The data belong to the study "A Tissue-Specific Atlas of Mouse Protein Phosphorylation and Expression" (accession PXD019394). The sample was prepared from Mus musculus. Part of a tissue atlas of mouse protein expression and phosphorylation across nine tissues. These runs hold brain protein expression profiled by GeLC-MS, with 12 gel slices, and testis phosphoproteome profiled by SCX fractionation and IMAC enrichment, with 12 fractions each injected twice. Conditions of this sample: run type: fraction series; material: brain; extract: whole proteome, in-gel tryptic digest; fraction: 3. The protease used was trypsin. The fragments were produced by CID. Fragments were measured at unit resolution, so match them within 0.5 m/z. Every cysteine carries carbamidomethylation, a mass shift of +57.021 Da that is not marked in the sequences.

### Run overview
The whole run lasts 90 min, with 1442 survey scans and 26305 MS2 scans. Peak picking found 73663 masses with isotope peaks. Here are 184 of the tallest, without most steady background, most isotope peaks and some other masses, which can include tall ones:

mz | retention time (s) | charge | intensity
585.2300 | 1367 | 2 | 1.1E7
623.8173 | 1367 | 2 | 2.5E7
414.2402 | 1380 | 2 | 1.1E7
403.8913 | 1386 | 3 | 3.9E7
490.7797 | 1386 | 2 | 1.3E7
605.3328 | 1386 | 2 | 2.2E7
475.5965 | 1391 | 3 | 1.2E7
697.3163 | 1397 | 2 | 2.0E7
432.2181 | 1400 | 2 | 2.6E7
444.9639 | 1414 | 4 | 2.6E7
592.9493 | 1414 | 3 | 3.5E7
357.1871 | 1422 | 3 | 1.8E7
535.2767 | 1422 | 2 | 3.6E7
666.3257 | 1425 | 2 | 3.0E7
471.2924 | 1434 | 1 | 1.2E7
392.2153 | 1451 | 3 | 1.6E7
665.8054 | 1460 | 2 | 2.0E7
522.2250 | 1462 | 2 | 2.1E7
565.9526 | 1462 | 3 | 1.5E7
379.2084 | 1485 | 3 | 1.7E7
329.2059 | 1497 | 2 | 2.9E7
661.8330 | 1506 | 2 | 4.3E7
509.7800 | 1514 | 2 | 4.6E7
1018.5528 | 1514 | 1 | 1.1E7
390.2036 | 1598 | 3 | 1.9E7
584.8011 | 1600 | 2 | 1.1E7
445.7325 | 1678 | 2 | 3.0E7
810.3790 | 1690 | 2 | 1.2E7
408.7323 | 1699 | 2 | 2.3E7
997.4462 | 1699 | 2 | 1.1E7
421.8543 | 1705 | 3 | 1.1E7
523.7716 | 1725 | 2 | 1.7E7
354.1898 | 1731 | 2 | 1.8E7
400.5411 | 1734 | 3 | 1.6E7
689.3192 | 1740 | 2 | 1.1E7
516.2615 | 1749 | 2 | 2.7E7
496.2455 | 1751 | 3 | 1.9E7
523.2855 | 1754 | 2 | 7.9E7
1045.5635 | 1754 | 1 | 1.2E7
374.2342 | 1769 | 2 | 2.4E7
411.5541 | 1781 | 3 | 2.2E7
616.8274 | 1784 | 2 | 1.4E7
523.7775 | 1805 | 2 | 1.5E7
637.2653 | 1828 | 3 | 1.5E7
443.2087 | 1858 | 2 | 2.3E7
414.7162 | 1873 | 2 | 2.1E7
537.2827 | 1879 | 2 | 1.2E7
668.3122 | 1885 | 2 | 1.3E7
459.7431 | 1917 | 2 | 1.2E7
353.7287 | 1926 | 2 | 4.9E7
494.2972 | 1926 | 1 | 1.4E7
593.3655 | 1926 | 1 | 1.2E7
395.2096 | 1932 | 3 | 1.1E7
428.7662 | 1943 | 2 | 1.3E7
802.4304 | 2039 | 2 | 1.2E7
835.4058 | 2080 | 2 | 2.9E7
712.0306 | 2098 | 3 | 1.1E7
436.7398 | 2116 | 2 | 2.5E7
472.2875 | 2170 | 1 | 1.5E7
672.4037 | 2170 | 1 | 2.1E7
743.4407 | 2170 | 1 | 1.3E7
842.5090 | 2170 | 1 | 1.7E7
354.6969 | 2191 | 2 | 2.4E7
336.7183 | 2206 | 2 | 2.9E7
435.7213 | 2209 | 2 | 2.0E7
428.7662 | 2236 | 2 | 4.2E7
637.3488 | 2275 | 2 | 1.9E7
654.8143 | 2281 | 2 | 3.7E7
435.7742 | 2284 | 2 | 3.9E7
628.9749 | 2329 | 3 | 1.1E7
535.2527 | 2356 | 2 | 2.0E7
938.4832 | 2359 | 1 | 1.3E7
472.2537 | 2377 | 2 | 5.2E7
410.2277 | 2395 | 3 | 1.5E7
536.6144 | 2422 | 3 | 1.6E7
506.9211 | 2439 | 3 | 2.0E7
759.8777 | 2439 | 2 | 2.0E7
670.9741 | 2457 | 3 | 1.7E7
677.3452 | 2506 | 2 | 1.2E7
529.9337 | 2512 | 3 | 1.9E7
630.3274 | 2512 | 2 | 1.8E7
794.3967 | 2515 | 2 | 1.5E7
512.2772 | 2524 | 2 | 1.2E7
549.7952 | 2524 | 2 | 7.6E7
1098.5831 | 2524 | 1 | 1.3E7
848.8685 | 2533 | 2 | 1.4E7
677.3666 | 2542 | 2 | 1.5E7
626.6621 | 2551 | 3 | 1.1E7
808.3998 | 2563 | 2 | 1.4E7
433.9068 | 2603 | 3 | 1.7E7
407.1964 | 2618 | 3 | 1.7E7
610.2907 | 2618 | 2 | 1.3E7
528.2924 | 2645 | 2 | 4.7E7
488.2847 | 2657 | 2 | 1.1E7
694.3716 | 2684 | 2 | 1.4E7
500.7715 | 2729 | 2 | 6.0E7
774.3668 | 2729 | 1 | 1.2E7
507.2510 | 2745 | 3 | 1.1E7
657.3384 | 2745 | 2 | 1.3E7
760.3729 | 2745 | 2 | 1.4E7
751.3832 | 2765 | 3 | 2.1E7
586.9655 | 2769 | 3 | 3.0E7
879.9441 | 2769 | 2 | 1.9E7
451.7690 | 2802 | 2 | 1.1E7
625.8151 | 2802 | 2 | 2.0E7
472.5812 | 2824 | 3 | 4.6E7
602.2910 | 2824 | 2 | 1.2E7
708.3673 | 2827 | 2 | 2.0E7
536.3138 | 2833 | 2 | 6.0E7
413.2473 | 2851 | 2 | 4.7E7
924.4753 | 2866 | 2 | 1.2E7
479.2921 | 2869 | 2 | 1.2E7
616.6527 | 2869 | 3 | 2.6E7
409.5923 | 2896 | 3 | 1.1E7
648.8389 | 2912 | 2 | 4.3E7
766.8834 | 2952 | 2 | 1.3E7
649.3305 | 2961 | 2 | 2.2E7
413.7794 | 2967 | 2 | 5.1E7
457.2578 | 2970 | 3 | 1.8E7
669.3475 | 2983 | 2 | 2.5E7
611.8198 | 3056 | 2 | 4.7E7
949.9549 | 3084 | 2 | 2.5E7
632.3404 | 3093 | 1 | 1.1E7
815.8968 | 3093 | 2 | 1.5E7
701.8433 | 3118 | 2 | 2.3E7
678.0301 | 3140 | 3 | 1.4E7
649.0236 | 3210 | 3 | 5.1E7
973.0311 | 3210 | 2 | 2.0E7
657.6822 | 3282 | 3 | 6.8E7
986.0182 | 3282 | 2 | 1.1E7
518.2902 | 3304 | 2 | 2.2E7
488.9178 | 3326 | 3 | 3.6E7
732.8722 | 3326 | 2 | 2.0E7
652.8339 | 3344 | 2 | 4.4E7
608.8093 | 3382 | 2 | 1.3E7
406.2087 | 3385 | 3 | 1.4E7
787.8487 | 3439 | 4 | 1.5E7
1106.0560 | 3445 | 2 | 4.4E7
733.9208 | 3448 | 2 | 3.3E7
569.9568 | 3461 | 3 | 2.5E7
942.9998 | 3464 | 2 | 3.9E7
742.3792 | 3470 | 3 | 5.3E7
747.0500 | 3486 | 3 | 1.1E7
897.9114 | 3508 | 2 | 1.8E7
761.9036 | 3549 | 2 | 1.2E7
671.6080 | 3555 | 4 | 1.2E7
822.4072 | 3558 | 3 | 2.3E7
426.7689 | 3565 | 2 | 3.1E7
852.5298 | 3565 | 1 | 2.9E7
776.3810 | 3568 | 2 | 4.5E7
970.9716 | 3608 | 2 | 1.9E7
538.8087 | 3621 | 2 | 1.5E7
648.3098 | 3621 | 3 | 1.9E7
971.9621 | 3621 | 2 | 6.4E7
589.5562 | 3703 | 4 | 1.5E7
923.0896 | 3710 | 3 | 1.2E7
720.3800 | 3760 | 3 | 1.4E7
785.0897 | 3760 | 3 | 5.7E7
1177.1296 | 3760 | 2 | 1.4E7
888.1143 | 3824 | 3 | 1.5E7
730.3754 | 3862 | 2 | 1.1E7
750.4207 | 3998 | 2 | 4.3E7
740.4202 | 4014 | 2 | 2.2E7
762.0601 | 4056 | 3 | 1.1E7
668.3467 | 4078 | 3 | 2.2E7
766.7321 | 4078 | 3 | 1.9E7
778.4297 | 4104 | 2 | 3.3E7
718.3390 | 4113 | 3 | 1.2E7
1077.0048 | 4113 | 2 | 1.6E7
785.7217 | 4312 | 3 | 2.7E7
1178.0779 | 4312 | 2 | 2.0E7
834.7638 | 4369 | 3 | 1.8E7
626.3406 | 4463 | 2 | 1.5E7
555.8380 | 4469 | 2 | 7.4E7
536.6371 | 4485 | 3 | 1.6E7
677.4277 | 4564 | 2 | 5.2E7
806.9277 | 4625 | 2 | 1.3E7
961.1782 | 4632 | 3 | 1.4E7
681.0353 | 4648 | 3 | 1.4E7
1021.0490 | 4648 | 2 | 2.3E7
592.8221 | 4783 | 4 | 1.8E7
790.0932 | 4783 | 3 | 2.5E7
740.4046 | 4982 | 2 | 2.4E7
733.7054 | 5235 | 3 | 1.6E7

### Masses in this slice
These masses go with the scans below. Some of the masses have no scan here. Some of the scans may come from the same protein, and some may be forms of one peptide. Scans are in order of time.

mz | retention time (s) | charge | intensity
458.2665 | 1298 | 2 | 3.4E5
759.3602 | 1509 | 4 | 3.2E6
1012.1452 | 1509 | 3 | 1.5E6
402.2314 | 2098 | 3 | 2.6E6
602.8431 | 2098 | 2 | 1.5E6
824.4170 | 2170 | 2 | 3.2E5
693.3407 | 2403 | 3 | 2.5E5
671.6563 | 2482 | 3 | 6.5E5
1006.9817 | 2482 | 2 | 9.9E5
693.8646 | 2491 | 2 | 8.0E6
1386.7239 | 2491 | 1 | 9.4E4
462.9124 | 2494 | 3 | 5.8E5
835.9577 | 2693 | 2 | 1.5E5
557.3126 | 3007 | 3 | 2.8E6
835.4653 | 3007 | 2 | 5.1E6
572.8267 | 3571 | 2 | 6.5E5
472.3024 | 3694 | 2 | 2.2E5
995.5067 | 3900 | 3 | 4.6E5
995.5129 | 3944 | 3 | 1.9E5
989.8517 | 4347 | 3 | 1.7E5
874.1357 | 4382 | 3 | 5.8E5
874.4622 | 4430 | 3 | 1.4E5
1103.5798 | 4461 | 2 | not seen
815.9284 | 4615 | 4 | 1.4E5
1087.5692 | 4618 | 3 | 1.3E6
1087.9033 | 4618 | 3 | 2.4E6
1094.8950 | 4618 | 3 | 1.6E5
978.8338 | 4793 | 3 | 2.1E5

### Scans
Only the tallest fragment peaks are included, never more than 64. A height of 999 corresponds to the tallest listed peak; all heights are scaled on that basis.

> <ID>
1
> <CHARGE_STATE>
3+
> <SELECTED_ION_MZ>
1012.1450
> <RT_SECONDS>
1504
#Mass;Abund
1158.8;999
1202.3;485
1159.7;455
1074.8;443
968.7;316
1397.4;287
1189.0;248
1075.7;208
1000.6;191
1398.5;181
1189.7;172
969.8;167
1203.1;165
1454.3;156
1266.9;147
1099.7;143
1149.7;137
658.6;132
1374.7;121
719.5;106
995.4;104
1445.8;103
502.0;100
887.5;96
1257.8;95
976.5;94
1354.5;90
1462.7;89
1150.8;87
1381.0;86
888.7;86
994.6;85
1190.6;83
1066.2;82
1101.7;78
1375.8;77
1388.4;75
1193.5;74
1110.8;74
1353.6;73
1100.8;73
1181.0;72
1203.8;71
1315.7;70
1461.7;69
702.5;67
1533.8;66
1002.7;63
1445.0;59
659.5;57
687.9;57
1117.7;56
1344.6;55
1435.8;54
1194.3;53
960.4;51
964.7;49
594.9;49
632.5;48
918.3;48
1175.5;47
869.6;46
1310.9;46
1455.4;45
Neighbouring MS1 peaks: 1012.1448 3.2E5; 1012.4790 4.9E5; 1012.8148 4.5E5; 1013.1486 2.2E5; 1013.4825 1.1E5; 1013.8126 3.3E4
Matches:
* KLSSSESPAPDTGSSAASGEADTSRPGTQQK 0.99
Source protein: Kinesin-like protein KIF21A (Kif21a, Q9QXL2)
Peak labels:
502.0 → y9(2+)
594.9 → y11(2+)
632.5 → b6
658.6 → y6
702.5 → b7-NH3
719.5 → b7
869.6 → b9-H2O
887.5 → b9
918.3 → y19(2+)
968.7 → y20(2+)
1002.7 → y9
1074.8 → y22(2+)
1099.7 → b11
1100.8 → b11 M+1
1117.7 → y10
1149.7 → y24-H2O(2+)
1158.8 → y24(2+)
1189.0 → b25(2+) or y11
1202.3 → y25(2+)
1266.9 → y26(2+)
1374.7 → y13
1375.8 → y13 M+1
1381.0 → b29(2+)
1388.4 → y29-H2O(2+)
1397.4 → y29(2+)
1435.8 → b30-H2O(2+)
1461.7 → y14

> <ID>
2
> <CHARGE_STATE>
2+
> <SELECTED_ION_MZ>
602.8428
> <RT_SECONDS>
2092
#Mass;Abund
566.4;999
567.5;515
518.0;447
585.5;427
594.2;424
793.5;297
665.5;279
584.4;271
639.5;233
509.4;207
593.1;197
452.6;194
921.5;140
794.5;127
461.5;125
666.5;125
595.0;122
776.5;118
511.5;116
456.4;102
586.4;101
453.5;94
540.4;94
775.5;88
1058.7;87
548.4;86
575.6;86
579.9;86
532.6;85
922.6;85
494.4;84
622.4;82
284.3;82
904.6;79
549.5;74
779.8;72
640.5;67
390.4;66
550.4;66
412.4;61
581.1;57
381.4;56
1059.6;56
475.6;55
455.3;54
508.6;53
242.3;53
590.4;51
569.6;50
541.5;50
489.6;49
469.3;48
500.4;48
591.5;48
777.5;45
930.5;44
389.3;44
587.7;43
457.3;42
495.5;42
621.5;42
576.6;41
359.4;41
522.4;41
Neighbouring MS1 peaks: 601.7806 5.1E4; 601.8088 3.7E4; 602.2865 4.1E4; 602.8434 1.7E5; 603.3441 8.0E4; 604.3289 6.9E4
Matches:
* GLLQQVPNAHK 0.99
Source protein: Kinesin-like protein KIF21A (Kif21a, Q9QXL2)
Peak labels:
284.3 → b3 or y2
412.4 → b4
461.5 → y8(2+)
469.3 → y4
518.0 → y9(2+)
522.4 → b5-H2O
540.4 → b5
566.4 → y5
594.2 → precursor-H2O(2+)
621.5 → b6-H2O
622.4 → b6-NH3
639.5 → b6
640.5 → b6 M+1
665.5 → y6
666.5 → y6 M+1
775.5 → y7-H2O
776.5 → y7-NH3
777.5 → y7-NH3 M+1
793.5 → y7
794.5 → y7 M+1
921.5 → y8 or b9
1058.7 → b10
1059.6 → b10 M+1

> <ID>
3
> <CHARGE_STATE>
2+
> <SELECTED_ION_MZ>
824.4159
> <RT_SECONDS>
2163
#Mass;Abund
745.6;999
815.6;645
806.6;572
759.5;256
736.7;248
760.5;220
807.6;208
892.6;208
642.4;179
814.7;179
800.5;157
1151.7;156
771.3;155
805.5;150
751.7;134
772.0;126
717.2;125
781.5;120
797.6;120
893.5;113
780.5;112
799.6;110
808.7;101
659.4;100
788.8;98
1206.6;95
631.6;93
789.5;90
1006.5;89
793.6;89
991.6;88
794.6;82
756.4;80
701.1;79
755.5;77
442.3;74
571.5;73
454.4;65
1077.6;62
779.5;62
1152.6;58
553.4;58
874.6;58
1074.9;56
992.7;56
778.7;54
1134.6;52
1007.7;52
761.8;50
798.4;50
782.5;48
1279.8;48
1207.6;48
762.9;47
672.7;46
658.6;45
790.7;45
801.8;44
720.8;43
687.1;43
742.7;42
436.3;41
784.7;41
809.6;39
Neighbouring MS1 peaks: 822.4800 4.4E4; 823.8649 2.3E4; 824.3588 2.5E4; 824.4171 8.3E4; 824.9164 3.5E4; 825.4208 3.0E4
Matches:
* ASPLQCVHIAEGHTK 0.99
Source protein: Kinesin-like protein KIF21A (Kif21a, Q9QXL2)
Peak labels:
442.3 → y4
553.4 → y5-H2O
571.5 → y5
642.4 → y6
745.6 → y13(2+)
751.7 → b14(2+)
755.5 → y7
756.4 → b7
815.6 → precursor-H2O(2+)
874.6 → y8-H2O
892.6 → y8
991.6 → y9
992.7 → y9 M+1
1006.5 → b9
1007.7 → b9 M+1
1077.6 → b10
1134.6 → y10-NH3
1151.7 → y10
1152.6 → y10 M+1
1206.6 → b11
1207.6 → b11 M+1
1279.8 → y11

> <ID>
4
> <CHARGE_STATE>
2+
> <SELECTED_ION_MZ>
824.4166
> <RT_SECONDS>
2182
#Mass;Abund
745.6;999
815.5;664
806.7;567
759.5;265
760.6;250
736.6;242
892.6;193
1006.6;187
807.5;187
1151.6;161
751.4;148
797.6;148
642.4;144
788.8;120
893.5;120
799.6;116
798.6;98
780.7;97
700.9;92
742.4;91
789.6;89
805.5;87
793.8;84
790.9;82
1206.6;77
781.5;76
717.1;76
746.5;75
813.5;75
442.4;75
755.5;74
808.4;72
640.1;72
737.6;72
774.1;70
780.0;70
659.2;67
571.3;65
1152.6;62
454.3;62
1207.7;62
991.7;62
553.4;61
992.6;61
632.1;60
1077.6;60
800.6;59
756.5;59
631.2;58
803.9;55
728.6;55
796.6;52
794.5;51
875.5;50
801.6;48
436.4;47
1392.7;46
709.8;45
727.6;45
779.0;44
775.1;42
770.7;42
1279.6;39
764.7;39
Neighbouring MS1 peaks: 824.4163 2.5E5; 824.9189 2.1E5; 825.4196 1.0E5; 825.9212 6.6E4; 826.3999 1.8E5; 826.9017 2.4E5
Same precursor as scan 3 and at about the same time. The peaks in common include that scan's y5, y6, y7, y8, y9, y10, y11 and y13(2+).
Matches:
* ASPLQCVHIAEGHTK 0.99
Source protein: Kinesin-like protein KIF21A (Kif21a, Q9QXL2)
Peak labels:
442.4 → y4
553.4 → y5-H2O
571.3 → y5
642.4 → y6
700.9 → b13(2+)
736.6 → y13-H2O(2+)
745.6 → y13(2+)
751.4 → b14(2+)
755.5 → y7
815.5 → precursor-H2O(2+)
892.6 → y8
991.7 → y9
1006.6 → b9
1077.6 → b10
1151.6 → y10
1152.6 → y10 M+1
1206.6 → b11
1207.7 → b11 M+1
1279.6 → y11
1392.7 → y12

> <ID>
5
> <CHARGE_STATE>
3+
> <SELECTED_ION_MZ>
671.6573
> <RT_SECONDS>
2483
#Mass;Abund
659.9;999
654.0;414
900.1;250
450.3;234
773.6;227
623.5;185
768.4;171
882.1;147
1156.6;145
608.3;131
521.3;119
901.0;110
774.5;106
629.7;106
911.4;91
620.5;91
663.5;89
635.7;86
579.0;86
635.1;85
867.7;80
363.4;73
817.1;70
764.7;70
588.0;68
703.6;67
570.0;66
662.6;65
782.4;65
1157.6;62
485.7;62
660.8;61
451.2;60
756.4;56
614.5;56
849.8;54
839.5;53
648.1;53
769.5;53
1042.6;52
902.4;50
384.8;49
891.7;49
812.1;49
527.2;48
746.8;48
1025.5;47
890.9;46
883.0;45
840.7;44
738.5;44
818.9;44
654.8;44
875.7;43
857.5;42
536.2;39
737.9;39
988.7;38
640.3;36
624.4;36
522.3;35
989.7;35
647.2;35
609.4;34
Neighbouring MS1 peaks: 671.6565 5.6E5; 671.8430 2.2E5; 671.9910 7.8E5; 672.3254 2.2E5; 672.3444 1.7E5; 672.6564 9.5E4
Matches:
* TLTSSGQVTLGEACSASTSR 0.99
Source protein: Kinesin-like protein KIF21A (Kif21a, Q9QXL2)
Peak labels:
450.3 → y4
451.2 → y4 M+1
521.3 → y5
522.3 → y5 M+1
570.0 → y11(2+)
579.0 → b12-H2O(2+)
608.3 → y6
609.4 → y6 M+1
620.5 → y12(2+)
623.5 → b13(2+)
756.4 → b8-H2O
768.4 → y7
769.5 → y7 M+1
773.6 → b16-H2O(2+)
839.5 → y8
857.5 → b9-H2O
867.7 → b18-H2O(2+)
900.1 → y18(2+)
988.7 → b10
1025.5 → y10
1156.6 → b12-H2O

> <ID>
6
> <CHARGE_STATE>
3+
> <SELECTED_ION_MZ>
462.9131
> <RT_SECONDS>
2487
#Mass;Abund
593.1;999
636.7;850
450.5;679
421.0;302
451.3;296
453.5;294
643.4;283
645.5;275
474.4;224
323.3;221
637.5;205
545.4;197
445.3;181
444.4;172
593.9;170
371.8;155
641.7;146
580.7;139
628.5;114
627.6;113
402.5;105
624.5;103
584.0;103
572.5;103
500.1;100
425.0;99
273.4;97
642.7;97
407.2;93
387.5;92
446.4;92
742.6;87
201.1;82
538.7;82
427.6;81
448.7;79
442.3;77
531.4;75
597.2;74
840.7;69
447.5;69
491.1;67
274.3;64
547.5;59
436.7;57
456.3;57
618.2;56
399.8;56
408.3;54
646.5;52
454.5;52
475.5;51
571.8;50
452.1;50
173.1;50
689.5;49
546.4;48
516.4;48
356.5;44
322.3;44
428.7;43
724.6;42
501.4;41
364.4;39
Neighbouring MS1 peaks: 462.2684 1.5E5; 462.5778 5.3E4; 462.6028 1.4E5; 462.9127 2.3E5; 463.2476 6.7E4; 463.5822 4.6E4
Matches:
* LLESEAVNENLR 0.99
Source protein: Kinesin-like protein KIF21A (Kif21a, Q9QXL2)
Peak labels:
322.3 → b6(2+)
323.3 → y5(2+)
356.5 → b3
371.8 → b7(2+)
402.5 → y3
516.4 → y9(2+)
531.4 → y4
572.5 → b5
628.5 → y11-H2O(2+) or y5-NH3
643.4 → b6
645.5 → y5
646.5 → y5 M+1
742.6 → b7

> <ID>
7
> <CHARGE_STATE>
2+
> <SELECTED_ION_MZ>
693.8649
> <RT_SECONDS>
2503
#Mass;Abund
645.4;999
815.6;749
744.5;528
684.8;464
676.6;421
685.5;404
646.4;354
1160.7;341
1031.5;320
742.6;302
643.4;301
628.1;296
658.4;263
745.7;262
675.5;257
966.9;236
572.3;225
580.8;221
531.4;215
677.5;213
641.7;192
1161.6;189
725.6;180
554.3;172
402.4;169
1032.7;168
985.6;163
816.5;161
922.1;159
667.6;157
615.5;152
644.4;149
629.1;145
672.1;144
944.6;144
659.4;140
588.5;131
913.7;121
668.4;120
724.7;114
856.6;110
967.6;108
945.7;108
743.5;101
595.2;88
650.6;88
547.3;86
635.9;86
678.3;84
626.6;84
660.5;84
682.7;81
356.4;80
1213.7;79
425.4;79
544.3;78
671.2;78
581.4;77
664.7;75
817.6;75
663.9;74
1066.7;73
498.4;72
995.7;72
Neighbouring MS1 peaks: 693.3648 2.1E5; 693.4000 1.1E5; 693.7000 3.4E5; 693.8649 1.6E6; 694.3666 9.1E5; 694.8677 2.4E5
Same neutral mass as scan 6, in a different charge state and at about the same time. Shared peaks include scan 6's b3, b5, b6, b7, y3, y4 and y5.
Matches:
* LLESEAVNENLR 0.99
Source protein: Kinesin-like protein KIF21A (Kif21a, Q9QXL2)
Peak labels:
356.4 → b3
402.4 → y3
425.4 → b4-H2O
531.4 → y4
544.3 → a5
554.3 → b5-H2O
572.3 → b5
643.4 → b6
644.4 → b6 M+1
645.4 → y5
646.4 → y5 M+1
684.8 → precursor-H2O(2+)
742.6 → b7
743.5 → b7 M+1
744.5 → y6
745.7 → y6 M+1
815.6 → y7
816.5 → y7 M+1
856.6 → b8
944.6 → y8
945.7 → y8 M+1
967.6 → b9-H2O
985.6 → b9
1031.5 → y9
1032.7 → y9 M+1
1160.7 → y10
1161.6 → y10 M+1

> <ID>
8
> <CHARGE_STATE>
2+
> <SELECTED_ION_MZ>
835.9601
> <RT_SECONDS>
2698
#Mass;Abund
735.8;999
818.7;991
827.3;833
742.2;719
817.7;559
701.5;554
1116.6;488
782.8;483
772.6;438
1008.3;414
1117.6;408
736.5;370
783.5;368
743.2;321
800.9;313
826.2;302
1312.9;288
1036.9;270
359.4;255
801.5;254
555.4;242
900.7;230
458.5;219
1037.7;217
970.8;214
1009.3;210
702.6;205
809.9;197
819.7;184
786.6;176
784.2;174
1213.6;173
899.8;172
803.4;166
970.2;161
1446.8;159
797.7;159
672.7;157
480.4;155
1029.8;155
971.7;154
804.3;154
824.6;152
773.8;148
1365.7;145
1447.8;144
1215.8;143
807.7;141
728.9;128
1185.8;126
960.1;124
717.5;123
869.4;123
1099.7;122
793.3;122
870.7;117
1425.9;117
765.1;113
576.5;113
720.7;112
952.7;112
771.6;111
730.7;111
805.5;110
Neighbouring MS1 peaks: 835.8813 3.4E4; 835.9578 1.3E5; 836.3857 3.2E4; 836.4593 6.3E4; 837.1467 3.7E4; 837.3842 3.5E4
Matches:
* ITQLVSEQANQ[+0.9840]VLAR 0.55
* ITQLVSEQAN[+0.9840]QVLAR 0.40
The peaks do not settle the modification site.
Source protein: Kinesin-like protein KIF21A (Kif21a, Q9QXL2)
Peak labels for the leading candidate:
359.4 → y3
458.5 → y4
555.4 → b5
701.5 → y6
702.6 → y6 M+1
771.6 → b7
772.6 → y7
773.8 → y7 M+1
827.3 → precursor-H2O(2+)
899.8 → b8
900.7 → y8
952.7 → b9-H2O
970.8 → b9
971.7 → b9 M+1
1029.8 → y9
1099.7 → y10-NH3
1116.6 → y10
1117.6 → y10 M+1
1213.6 → b11
1215.8 → y11
1312.9 → b12
1425.9 → b13

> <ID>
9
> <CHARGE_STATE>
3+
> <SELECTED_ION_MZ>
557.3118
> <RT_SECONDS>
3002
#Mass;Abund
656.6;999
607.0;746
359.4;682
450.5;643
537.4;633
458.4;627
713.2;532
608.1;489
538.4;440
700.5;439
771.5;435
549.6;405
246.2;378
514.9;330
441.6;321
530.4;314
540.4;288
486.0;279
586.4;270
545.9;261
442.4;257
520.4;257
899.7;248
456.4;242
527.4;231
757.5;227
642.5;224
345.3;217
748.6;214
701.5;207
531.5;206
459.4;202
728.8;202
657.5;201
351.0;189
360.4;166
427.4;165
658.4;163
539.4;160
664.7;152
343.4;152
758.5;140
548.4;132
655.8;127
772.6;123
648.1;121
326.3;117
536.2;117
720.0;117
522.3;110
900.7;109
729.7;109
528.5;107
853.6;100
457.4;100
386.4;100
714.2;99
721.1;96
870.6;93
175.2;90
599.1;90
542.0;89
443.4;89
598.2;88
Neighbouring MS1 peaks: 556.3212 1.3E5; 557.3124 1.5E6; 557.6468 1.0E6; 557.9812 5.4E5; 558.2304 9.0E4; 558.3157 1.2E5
Matches:
* ITQLVSEQANQVLAR 0.99
Source protein: Kinesin-like protein KIF21A (Kif21a, Q9QXL2)
Peak labels:
175.2 → y1
246.2 → y2
351.0 → y6(2+)
359.4 → y3
360.4 → y3 M+1
386.4 → b7(2+) or y7(2+)
450.5 → y8(2+) or b8(2+)
456.4 → b4
457.4 → b4 M+1
458.4 → y4
459.4 → y4 M+1
486.0 → b9(2+)
514.9 → y9(2+)
527.4 → a5
537.4 → b5-H2O
586.4 → y5
607.0 → b11(2+)
642.5 → b6
656.6 → b12(2+)
664.7 → y12(2+)
700.5 → y6
701.5 → y6 M+1
713.2 → b13(2+)
728.8 → y13(2+)
748.6 → b14(2+)
771.5 → y7 or b7
899.7 → y8 or b8

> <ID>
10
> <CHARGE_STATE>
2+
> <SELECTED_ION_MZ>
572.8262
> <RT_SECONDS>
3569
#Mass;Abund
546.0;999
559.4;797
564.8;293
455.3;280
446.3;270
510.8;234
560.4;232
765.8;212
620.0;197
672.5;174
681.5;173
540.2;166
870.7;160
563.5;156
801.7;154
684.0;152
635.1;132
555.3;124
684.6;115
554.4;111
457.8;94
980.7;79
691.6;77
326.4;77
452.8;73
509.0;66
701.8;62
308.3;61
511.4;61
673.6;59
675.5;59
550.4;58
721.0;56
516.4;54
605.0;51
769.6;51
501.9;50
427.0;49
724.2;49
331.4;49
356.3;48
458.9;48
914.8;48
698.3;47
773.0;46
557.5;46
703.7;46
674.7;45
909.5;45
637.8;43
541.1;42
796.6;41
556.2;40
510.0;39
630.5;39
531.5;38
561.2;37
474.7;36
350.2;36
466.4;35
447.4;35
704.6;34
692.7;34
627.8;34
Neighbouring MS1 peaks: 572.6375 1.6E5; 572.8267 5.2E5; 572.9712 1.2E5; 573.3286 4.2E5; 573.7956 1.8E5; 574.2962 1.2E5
Matches:
* ETIEIIDLAK 0.95
Source protein: Kinesin-like protein KIF21A (Kif21a, Q9QXL2)
Peak labels:
326.4 → b3-H2O
331.4 → y3
446.3 → y4
447.4 → y4 M+1
455.3 → b4-H2O
457.8 → y8(2+)
559.4 → y5
560.4 → y5 M+1
672.5 → y6
673.6 → y6 M+1
681.5 → b6-H2O
796.6 → b7-H2O
801.7 → y7
909.5 → b8-H2O
914.8 → y8
980.7 → b9-H2O

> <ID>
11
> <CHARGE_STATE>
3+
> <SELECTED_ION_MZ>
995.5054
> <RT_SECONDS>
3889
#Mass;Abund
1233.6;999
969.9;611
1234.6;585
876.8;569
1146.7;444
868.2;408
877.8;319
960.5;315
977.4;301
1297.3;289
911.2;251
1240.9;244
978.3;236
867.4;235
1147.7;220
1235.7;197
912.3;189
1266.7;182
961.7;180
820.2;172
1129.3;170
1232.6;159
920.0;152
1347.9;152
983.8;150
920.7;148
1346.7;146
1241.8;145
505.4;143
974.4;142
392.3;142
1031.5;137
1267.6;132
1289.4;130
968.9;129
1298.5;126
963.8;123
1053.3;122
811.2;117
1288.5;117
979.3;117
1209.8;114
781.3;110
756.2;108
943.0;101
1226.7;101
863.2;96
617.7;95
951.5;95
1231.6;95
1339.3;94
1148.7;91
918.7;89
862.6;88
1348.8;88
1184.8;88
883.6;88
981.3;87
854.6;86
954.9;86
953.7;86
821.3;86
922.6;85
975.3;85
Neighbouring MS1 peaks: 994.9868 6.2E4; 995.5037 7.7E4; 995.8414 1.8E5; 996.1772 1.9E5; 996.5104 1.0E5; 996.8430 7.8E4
Matches:
* LTGHLGPVM[+15.9949]CLTVDQISN[+0.9840]GQDLIITGSK 0.90
Source protein: Kinesin-like protein KIF21A (Kif21a, Q9QXL2)
Peak labels:
392.3 → y4
505.4 → y5
756.2 → b14(2+)
820.2 → b15(2+)
876.8 → b16(2+)
920.0 → b17(2+)
922.6 → b9
974.4 → y9
975.3 → y9 M+1
977.4 → b18(2+)
1031.5 → y10
1146.7 → y11
1147.7 → y11 M+1
1233.6 → y12
1234.6 → y12 M+1
1240.9 → b23(2+)
1297.3 → b24(2+)
1346.7 → y13
1347.9 → b25(2+)

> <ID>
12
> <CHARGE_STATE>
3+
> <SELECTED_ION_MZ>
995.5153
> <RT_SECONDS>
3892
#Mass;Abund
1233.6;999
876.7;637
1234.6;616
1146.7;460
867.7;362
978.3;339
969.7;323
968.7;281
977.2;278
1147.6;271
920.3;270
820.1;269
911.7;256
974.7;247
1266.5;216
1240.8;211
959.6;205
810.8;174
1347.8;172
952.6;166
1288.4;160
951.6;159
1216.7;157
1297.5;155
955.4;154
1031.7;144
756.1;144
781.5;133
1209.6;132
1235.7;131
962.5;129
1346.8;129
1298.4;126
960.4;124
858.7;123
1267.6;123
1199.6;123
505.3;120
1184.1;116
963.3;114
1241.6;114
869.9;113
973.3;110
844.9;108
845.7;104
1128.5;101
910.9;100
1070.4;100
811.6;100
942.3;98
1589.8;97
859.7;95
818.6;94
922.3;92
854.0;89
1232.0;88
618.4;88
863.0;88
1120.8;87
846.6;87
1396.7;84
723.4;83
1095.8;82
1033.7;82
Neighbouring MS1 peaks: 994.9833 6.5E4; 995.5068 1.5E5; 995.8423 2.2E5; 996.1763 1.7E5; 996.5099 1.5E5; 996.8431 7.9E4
Same precursor as scan 11 and at about the same time. Recurring here: scan 11's b24(2+), b25(2+), y5, y9, y10, y11, y12 and y13.
Matches:
* LTGHLGPVM[+15.9949]CLTVDQISN[+0.9840]GQDLIITGSK 0.98
Source protein: Kinesin-like protein KIF21A (Kif21a, Q9QXL2)
Peak labels:
505.3 → y5
618.4 → y6
756.1 → b14(2+)
820.1 → b15(2+)
844.9 → y16(2+)
867.7 → b16-H2O(2+)
876.7 → b16(2+)
920.3 → b17(2+)
968.7 → b18-H2O(2+)
974.7 → y9
1031.7 → y10
1070.4 → b20(2+)
1146.7 → y11
1147.6 → y11 M+1
1184.1 → b22(2+)
1216.7 → y12-NH3
1233.6 → y12
1234.6 → y12 M+1
1240.8 → b23(2+)
1297.5 → b24(2+)
1346.8 → y13
1347.8 → b25(2+)
1589.8 → y15

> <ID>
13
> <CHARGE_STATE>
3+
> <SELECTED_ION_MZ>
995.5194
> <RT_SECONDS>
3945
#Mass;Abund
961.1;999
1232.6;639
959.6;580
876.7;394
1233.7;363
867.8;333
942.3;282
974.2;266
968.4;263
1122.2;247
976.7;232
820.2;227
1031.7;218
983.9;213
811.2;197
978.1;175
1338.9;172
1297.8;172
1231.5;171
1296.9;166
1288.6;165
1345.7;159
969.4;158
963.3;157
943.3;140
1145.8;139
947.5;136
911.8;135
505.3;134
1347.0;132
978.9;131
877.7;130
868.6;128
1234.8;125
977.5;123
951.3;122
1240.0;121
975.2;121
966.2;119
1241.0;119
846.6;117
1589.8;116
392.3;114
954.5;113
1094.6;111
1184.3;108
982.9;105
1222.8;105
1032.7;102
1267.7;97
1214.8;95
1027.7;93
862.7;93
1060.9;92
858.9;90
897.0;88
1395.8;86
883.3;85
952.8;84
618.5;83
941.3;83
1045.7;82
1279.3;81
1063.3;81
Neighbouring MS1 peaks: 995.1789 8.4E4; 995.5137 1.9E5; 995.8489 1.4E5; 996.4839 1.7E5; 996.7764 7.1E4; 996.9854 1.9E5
Matches:
* LTGHLGPVM[+15.9949]CLTVDQISNGQDLIITGSK as its M+1 isotope 0.95
Source protein: Kinesin-like protein KIF21A (Kif21a, Q9QXL2)
Peak labels:
392.3 → y4
505.3 → y5
618.5 → y6
820.2 → b15(2+)
846.6 → y8
867.8 → b16-H2O(2+) or b16-NH3(2+)
876.7 → b16(2+)
951.3 → y18(2+)
1031.7 → y19(2+) or y10
1145.8 → y11 or y21-H2O(2+)
1232.6 → y12
1233.7 → y12 M+1
1240.0 → b23(2+)
1296.9 → b24(2+)
1345.7 → y13
1395.8 → b13

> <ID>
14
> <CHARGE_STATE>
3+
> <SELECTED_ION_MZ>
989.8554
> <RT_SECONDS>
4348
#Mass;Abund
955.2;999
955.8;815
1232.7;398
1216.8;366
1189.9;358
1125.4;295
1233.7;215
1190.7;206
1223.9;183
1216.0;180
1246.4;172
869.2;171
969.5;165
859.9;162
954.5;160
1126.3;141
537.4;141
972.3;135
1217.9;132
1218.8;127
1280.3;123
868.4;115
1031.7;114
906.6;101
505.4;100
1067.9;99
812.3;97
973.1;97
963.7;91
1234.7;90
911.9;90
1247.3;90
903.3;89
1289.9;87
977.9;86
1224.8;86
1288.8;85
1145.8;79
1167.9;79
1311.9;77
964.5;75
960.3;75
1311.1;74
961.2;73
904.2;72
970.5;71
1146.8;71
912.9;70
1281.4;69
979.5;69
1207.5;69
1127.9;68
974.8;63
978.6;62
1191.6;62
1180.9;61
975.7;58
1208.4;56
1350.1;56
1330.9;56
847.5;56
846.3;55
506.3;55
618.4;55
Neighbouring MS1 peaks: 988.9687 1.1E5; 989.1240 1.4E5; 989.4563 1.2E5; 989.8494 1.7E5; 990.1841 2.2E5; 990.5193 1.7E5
Relative to scan 11, this peptide measures about 16.95 Da lighter. Recurring here: that scan's y5 and y9. Moved by the same mass, divided by the ion's charge: that scan's b16(2+) to 868.4, b24(2+) to 1288.8.
Matches:
* LTGHLGPVMCLTVDQISNGQDLIITGSK 0.90
Source protein: Kinesin-like protein KIF21A (Kif21a, Q9QXL2)
Peak labels:
505.4 → y5
618.4 → y6
812.3 → b15(2+)
868.4 → b16(2+)
903.3 → b17-H2O(2+)
906.6 → b9
969.5 → b18(2+)
974.8 → y9
1031.7 → y10 or y19(2+)
1145.8 → y11
1232.7 → y12
1233.7 → y12 M+1
1288.8 → b24(2+)

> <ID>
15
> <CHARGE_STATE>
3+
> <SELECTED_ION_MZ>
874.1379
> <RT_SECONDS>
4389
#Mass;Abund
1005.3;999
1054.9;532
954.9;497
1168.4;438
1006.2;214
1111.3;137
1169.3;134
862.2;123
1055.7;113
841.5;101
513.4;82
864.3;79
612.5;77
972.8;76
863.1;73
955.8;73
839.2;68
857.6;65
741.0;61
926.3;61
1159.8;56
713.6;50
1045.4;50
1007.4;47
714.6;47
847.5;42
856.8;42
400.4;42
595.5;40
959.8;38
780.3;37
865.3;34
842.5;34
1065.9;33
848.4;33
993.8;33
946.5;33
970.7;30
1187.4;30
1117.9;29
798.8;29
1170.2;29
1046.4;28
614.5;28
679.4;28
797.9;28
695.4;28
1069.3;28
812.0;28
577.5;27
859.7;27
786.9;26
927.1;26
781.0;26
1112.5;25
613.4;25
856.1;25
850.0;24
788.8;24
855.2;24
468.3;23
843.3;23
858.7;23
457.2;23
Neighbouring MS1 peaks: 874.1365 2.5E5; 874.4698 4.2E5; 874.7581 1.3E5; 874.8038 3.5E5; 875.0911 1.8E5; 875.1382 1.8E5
Matches:
* VWNLVTGQEIMSLGVHPNNVVSVK 0.99
Source protein: Kinesin-like protein KIF21A (Kif21a, Q9QXL2)
Peak labels:
400.4 → b3
513.4 → b4
612.5 → b5
613.4 → b5 M+1
713.6 → b6
841.5 → y23(3+)
862.2 → y16(2+)
926.3 → y17(2+)
954.9 → y18(2+)
993.8 → y9
1005.3 → y19(2+)
1054.9 → y20(2+)
1111.3 → y21(2+)
1168.4 → y22(2+)

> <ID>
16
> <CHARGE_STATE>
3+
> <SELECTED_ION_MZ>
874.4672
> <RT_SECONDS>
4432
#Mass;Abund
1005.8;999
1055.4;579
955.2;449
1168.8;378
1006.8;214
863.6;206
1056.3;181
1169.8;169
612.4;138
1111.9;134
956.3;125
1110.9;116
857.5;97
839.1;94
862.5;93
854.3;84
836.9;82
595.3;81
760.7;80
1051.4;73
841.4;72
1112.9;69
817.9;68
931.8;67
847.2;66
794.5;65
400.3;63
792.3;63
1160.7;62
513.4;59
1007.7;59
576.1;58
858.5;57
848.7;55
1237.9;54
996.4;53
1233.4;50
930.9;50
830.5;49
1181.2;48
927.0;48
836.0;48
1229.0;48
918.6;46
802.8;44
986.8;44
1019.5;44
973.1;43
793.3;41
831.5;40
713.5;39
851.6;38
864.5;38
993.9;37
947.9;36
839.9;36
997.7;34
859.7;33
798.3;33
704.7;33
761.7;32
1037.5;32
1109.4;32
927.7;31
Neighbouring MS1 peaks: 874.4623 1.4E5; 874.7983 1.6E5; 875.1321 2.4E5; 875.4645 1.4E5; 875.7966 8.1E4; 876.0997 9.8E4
Matches:
* VWNLVTGQEIMSLGVHPNN[+0.9840]VVSVK 0.50
* VWNLVTGQEIMSLGVHPN[+0.9840]NVVSVK 0.35
The peaks do not settle the modification site.
Source protein: Kinesin-like protein KIF21A (Kif21a, Q9QXL2)
Peak labels for the leading candidate:
400.3 → b3
595.3 → b5-NH3
612.4 → b5
713.5 → b6
857.5 → y8
858.5 → y8 M+1
862.5 → y16(2+)
955.2 → y18(2+)
1005.8 → y19(2+)
1055.4 → y20(2+)
1111.9 → y21(2+)
1168.8 → y22(2+)

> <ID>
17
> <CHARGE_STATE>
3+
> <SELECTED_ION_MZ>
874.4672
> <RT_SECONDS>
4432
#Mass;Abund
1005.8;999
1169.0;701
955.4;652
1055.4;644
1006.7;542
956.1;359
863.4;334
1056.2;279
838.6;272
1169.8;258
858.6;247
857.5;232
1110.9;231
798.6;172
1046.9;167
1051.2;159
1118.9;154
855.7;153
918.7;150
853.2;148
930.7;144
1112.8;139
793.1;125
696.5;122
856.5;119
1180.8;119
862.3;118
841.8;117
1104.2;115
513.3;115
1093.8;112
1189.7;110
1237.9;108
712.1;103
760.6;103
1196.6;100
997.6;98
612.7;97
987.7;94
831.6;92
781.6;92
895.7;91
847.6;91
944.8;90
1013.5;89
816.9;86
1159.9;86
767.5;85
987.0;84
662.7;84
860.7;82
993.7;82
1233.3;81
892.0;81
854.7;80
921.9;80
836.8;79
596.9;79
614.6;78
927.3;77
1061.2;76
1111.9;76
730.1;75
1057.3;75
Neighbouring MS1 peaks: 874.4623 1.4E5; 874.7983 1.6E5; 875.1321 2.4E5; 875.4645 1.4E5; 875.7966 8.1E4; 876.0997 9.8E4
Matches:
* VWNLVTGQEIMSLGVHPNN[+0.9840]VVSVK 0.35
* VWNLVTGQEIMSLGVHPN[+0.9840]NVVSVK 0.30
* VWNLVTGQ[+0.9840]EIMSLGVHPNNVVSVK 0.05
The peaks do not settle the modification site.
Source protein: Kinesin-like protein KIF21A (Kif21a, Q9QXL2), if the peptide is right
Peak labels for the leading candidate:
513.3 → b4 or y5-H2O
760.6 → y7
857.5 → y8
862.3 → y16(2+)
955.4 → y18(2+)
1005.8 → y19(2+)
1055.4 → y20(2+)
1093.8 → y10
1169.0 → y22(2+)

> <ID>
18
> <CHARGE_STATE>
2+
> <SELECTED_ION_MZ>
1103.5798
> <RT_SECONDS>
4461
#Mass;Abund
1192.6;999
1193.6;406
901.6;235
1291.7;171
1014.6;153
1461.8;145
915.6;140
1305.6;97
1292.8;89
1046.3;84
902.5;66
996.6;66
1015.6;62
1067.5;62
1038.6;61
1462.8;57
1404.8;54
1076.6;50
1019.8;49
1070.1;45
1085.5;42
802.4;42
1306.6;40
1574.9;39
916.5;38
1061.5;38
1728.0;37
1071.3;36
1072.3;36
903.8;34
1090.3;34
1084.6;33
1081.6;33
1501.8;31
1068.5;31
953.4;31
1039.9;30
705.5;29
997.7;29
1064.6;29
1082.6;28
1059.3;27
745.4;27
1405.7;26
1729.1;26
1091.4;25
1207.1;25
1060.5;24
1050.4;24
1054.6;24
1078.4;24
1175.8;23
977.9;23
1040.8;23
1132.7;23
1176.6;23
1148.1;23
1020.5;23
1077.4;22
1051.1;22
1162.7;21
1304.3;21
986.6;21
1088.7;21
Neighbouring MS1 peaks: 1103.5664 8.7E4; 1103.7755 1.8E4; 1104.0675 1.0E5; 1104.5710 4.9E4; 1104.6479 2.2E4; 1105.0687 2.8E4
Matches:
* DWVCALGLVPGHPVLLSGCR 0.90
Source protein: Kinesin-like protein KIF21A (Kif21a, Q9QXL2)
Peak labels:
705.5 → y6
745.4 → b6
802.4 → b7
901.6 → y8
902.5 → y8 M+1
915.6 → b8
916.5 → b8 M+1
986.6 → a9
996.6 → b9-H2O
997.7 → b9-H2O M+1
1014.6 → b9
1015.6 → b9 M+1
1038.6 → y9
1046.3 → y19(2+)
1192.6 → y11
1193.6 → y11 M+1
1291.7 → y12
1292.8 → y12 M+1
1305.6 → b12
1306.6 → b12 M+1
1404.8 → y13
1405.7 → y13 M+1
1461.8 → y14
1462.8 → y14 M+1
1501.8 → b14
1574.9 → y15
1728.0 → b16
1729.1 → b16 M+1

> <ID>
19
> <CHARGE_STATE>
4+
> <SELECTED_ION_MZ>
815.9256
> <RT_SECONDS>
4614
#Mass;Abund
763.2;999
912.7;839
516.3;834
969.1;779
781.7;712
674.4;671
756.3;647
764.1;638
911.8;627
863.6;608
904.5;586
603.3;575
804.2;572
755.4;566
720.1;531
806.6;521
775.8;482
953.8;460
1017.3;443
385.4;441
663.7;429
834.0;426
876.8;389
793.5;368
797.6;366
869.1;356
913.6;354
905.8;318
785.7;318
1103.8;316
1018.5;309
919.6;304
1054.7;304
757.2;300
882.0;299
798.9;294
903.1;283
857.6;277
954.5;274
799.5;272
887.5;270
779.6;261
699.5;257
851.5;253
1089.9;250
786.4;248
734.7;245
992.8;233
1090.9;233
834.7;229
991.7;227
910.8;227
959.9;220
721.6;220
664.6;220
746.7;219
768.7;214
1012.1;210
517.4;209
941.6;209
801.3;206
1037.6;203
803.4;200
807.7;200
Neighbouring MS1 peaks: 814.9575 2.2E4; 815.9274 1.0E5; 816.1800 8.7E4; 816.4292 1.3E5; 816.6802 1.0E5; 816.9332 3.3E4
Matches:
* TVAIPSGESQINQIALNPTGTFLYAASGNAVR 0.90
Source protein: Kinesin-like protein KIF21A (Kif21a, Q9QXL2)
Peak labels:
385.4 → b4
516.3 → y5
517.4 → y5 M+1
603.3 → y6
674.4 → y7
755.4 → b8
869.1 → b17(2+)
876.8 → y17(2+)
903.1 → y18-H2O(2+)
1089.9 → y21(2+)

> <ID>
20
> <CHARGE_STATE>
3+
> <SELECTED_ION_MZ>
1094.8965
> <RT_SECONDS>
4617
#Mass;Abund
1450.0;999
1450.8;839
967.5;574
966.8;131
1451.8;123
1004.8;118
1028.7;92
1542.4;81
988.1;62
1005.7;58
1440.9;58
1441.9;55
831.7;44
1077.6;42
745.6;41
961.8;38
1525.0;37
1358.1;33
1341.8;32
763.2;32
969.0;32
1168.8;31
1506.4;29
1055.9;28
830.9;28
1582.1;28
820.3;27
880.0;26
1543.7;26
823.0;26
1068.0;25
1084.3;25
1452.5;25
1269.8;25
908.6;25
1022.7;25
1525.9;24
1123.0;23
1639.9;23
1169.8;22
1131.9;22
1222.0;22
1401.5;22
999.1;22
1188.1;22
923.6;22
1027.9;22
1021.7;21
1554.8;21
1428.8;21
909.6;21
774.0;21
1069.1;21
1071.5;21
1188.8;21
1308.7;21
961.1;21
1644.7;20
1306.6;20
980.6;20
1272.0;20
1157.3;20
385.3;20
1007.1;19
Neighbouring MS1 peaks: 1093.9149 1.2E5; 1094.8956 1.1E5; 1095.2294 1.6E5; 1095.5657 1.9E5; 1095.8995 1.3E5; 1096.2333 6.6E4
Matches:
* TVAIPSGESQINQIALNPTGTFLYAASGNAVR plus a sodium ion in place of a proton (+21.982 Da), site not determined 0.40
Source protein: Kinesin-like protein KIF21A (Kif21a, Q9QXL2), if the peptide is right
Peak labels:
385.3 → b4
745.6 → y8
763.2 → y15(2+)
820.3 → y16(2+)
823.0 → b16(2+)
908.6 → y9
969.0 → y19(2+)
1004.8 → y10-NH3
1005.7 → y10-NH3 M+1
1021.7 → y10
1131.9 → b22(2+)
1168.8 → y11
1169.8 → y11 M+1
1308.7 → y13-H2O
1358.1 → y26(2+)
1401.5 → y27(2+)
1450.0 → y28(2+)
1506.4 → y29(2+)
1525.0 → y15
1525.9 → y15 M+1

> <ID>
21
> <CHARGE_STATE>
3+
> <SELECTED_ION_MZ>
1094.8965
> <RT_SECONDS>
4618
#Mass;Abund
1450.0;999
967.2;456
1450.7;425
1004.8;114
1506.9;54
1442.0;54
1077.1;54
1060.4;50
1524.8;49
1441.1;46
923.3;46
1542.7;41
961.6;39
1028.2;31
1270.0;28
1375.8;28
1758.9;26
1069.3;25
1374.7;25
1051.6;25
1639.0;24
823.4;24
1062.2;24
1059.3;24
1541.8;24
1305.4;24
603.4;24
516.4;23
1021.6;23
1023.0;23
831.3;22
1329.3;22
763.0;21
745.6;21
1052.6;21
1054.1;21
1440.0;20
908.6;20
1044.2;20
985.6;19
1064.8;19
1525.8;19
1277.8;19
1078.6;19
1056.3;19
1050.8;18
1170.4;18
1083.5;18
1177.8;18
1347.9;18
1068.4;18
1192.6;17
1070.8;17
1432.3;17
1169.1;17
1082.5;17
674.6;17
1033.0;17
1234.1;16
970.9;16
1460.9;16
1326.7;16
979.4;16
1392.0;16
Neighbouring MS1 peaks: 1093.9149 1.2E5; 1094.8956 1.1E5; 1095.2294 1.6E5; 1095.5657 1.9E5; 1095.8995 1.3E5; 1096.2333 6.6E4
Matches: no confident match

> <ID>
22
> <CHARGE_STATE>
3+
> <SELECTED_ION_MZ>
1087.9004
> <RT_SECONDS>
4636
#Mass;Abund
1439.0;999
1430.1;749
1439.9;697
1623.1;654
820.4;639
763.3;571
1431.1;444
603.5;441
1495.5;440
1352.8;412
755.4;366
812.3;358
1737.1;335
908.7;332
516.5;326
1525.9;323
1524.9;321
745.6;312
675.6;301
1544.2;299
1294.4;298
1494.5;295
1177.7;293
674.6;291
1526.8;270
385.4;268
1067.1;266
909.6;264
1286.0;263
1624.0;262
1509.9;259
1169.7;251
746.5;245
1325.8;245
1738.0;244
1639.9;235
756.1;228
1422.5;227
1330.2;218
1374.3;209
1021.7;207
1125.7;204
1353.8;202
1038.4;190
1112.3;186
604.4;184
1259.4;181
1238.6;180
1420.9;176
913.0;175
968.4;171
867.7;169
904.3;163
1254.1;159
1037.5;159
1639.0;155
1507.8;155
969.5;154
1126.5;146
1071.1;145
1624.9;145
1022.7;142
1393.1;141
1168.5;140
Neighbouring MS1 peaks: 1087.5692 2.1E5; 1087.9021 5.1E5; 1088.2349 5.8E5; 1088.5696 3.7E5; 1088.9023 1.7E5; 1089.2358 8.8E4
Relative to scan 19, the neutral mass is about 1.01 Da heavier. Recurring here: scan 19's b4, b8, y5, y6 and y7.
Matches:
* TVAIPSGESQINQIALN[+0.9840]PTGTFLYAASGNAVR 0.60
Source protein: Kinesin-like protein KIF21A (Kif21a, Q9QXL2), if the peptide is right
Peak labels:
385.4 → b4
516.5 → y5
603.5 → y6
604.4 → y6 M+1
674.6 → y7
745.6 → y8
755.4 → b8
763.3 → y15(2+)
812.3 → b16(2+)
820.4 → y16(2+)
908.7 → y9
1021.7 → y10
1022.7 → y10 M+1
1112.3 → b22-H2O(2+)
1177.7 → b23(2+)
1259.4 → b24(2+)
1286.0 → b25-H2O(2+)
1325.8 → b13
1330.2 → b26(2+)
1420.9 → b14-H2O
1439.0 → b14
1439.9 → b14 M+1
1507.8 → y15-NH3
1509.9 → b15
1524.9 → y15
1525.9 → y15 M+1
1623.1 → b16
1624.0 → b16 M+1
1639.9 → y16

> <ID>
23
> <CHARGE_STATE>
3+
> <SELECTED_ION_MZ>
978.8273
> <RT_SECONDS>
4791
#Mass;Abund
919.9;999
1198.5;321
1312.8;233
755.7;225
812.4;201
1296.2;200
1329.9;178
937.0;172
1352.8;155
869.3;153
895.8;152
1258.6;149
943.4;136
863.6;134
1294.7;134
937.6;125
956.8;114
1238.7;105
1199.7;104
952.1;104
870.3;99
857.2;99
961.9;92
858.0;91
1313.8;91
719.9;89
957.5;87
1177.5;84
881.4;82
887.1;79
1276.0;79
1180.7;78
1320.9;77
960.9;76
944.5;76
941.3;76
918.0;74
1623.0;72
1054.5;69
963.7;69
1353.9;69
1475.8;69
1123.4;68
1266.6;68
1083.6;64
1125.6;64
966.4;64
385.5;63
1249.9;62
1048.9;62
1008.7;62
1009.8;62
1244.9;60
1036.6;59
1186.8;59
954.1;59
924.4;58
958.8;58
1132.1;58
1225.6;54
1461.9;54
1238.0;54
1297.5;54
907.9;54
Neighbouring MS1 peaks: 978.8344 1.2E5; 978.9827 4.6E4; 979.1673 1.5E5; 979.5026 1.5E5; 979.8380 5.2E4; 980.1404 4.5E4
Matches:
* TVAIPSGESQINQIALNPTGTFLYAASGN 0.60
Source protein: Kinesin-like protein KIF21A (Kif21a, Q9QXL2), if the peptide is right
Peak labels:
385.5 → b4
719.9 → b14(2+)
755.7 → b15(2+)
812.4 → b16(2+)
869.3 → b17(2+)
943.4 → y9
944.5 → y9 M+1
1177.5 → b23(2+)
1198.5 → y12
1199.7 → y12 M+1
1249.9 → b24-H2O(2+)
1258.6 → b24(2+)
1312.8 → y13
1313.8 → y13 M+1
1320.9 → b26-H2O(2+)
1329.9 → b26(2+)
1623.0 → b16

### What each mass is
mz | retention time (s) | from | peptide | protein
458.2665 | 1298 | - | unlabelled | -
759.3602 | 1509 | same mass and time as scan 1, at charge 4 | KLSSSESPAPDTGSSAASGEADTSRPGTQQK | Kif21a
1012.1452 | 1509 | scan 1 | KLSSSESPAPDTGSSAASGEADTSRPGTQQK | Kif21a
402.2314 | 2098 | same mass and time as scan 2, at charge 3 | GLLQQVPNAHK | Kif21a
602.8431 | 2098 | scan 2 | GLLQQVPNAHK | Kif21a
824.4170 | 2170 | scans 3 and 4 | ASPLQCVHIAEGHTK | Kif21a
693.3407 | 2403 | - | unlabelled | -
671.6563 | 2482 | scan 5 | TLTSSGQVTLGEACSASTSR | Kif21a
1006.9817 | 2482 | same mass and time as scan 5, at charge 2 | TLTSSGQVTLGEACSASTSR | Kif21a
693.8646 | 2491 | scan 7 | LLESEAVNENLR | Kif21a
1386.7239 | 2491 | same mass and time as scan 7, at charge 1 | LLESEAVNENLR | Kif21a
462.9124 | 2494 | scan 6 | LLESEAVNENLR | Kif21a
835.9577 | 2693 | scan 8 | ITQLVSEQANQ[+0.9840]VLAR (site uncertain) | Kif21a
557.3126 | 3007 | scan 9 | ITQLVSEQANQVLAR | Kif21a
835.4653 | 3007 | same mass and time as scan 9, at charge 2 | ITQLVSEQANQVLAR | Kif21a
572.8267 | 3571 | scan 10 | ETIEIIDLAK | Kif21a
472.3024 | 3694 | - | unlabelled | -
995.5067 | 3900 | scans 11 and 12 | LTGHLGPVM[+15.9949]CLTVDQISN[+0.9840]GQDLIITGSK | Kif21a
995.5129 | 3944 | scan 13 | LTGHLGPVM[+15.9949]CLTVDQISNGQDLIITGSK as its M+1 isotope | Kif21a
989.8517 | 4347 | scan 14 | LTGHLGPVMCLTVDQISNGQDLIITGSK | Kif21a
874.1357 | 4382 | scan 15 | VWNLVTGQEIMSLGVHPNNVVSVK | Kif21a
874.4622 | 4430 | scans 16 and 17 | VWNLVTGQEIMSLGVHPNN[+0.9840]VVSVK (site uncertain) | Kif21a
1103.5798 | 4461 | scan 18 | DWVCALGLVPGHPVLLSGCR | Kif21a
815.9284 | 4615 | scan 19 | TVAIPSGESQINQIALNPTGTFLYAASGNAVR | Kif21a
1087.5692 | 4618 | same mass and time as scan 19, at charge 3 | TVAIPSGESQINQIALNPTGTFLYAASGNAVR | Kif21a
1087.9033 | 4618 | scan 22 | TVAIPSGESQINQIALN[+0.9840]PTGTFLYAASGNAVR (uncertain) | Kif21a, if the peptide is right
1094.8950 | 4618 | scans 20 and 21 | TVAIPSGESQINQIALNPTGTFLYAASGNAVR plus a sodium ion in place of a proton (+21.982 Da), site not determined (only a guess) | Kif21a, if the peptide is right
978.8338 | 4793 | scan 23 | TVAIPSGESQINQIALNPTGTFLYAASGN (uncertain) | Kif21a, if the peptide is right

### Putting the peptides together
- Scans 1, 2, 3, 4, 5, 6, 7, 8, 9, 10, 11, 12, 13, 14, 15, 16, 18 and 19: 11 peptides of Kinesin-like protein KIF21A (Kif21a, Q9QXL2). These scans cover residues 453-467, 493-504, 533-542, 853-883, 1332-1346, 1369-1392, 1422-1473, 1486-1513 and 1572-1602 of its 1672 residues. Scans 17, 20, 22 and 23 may belong here too.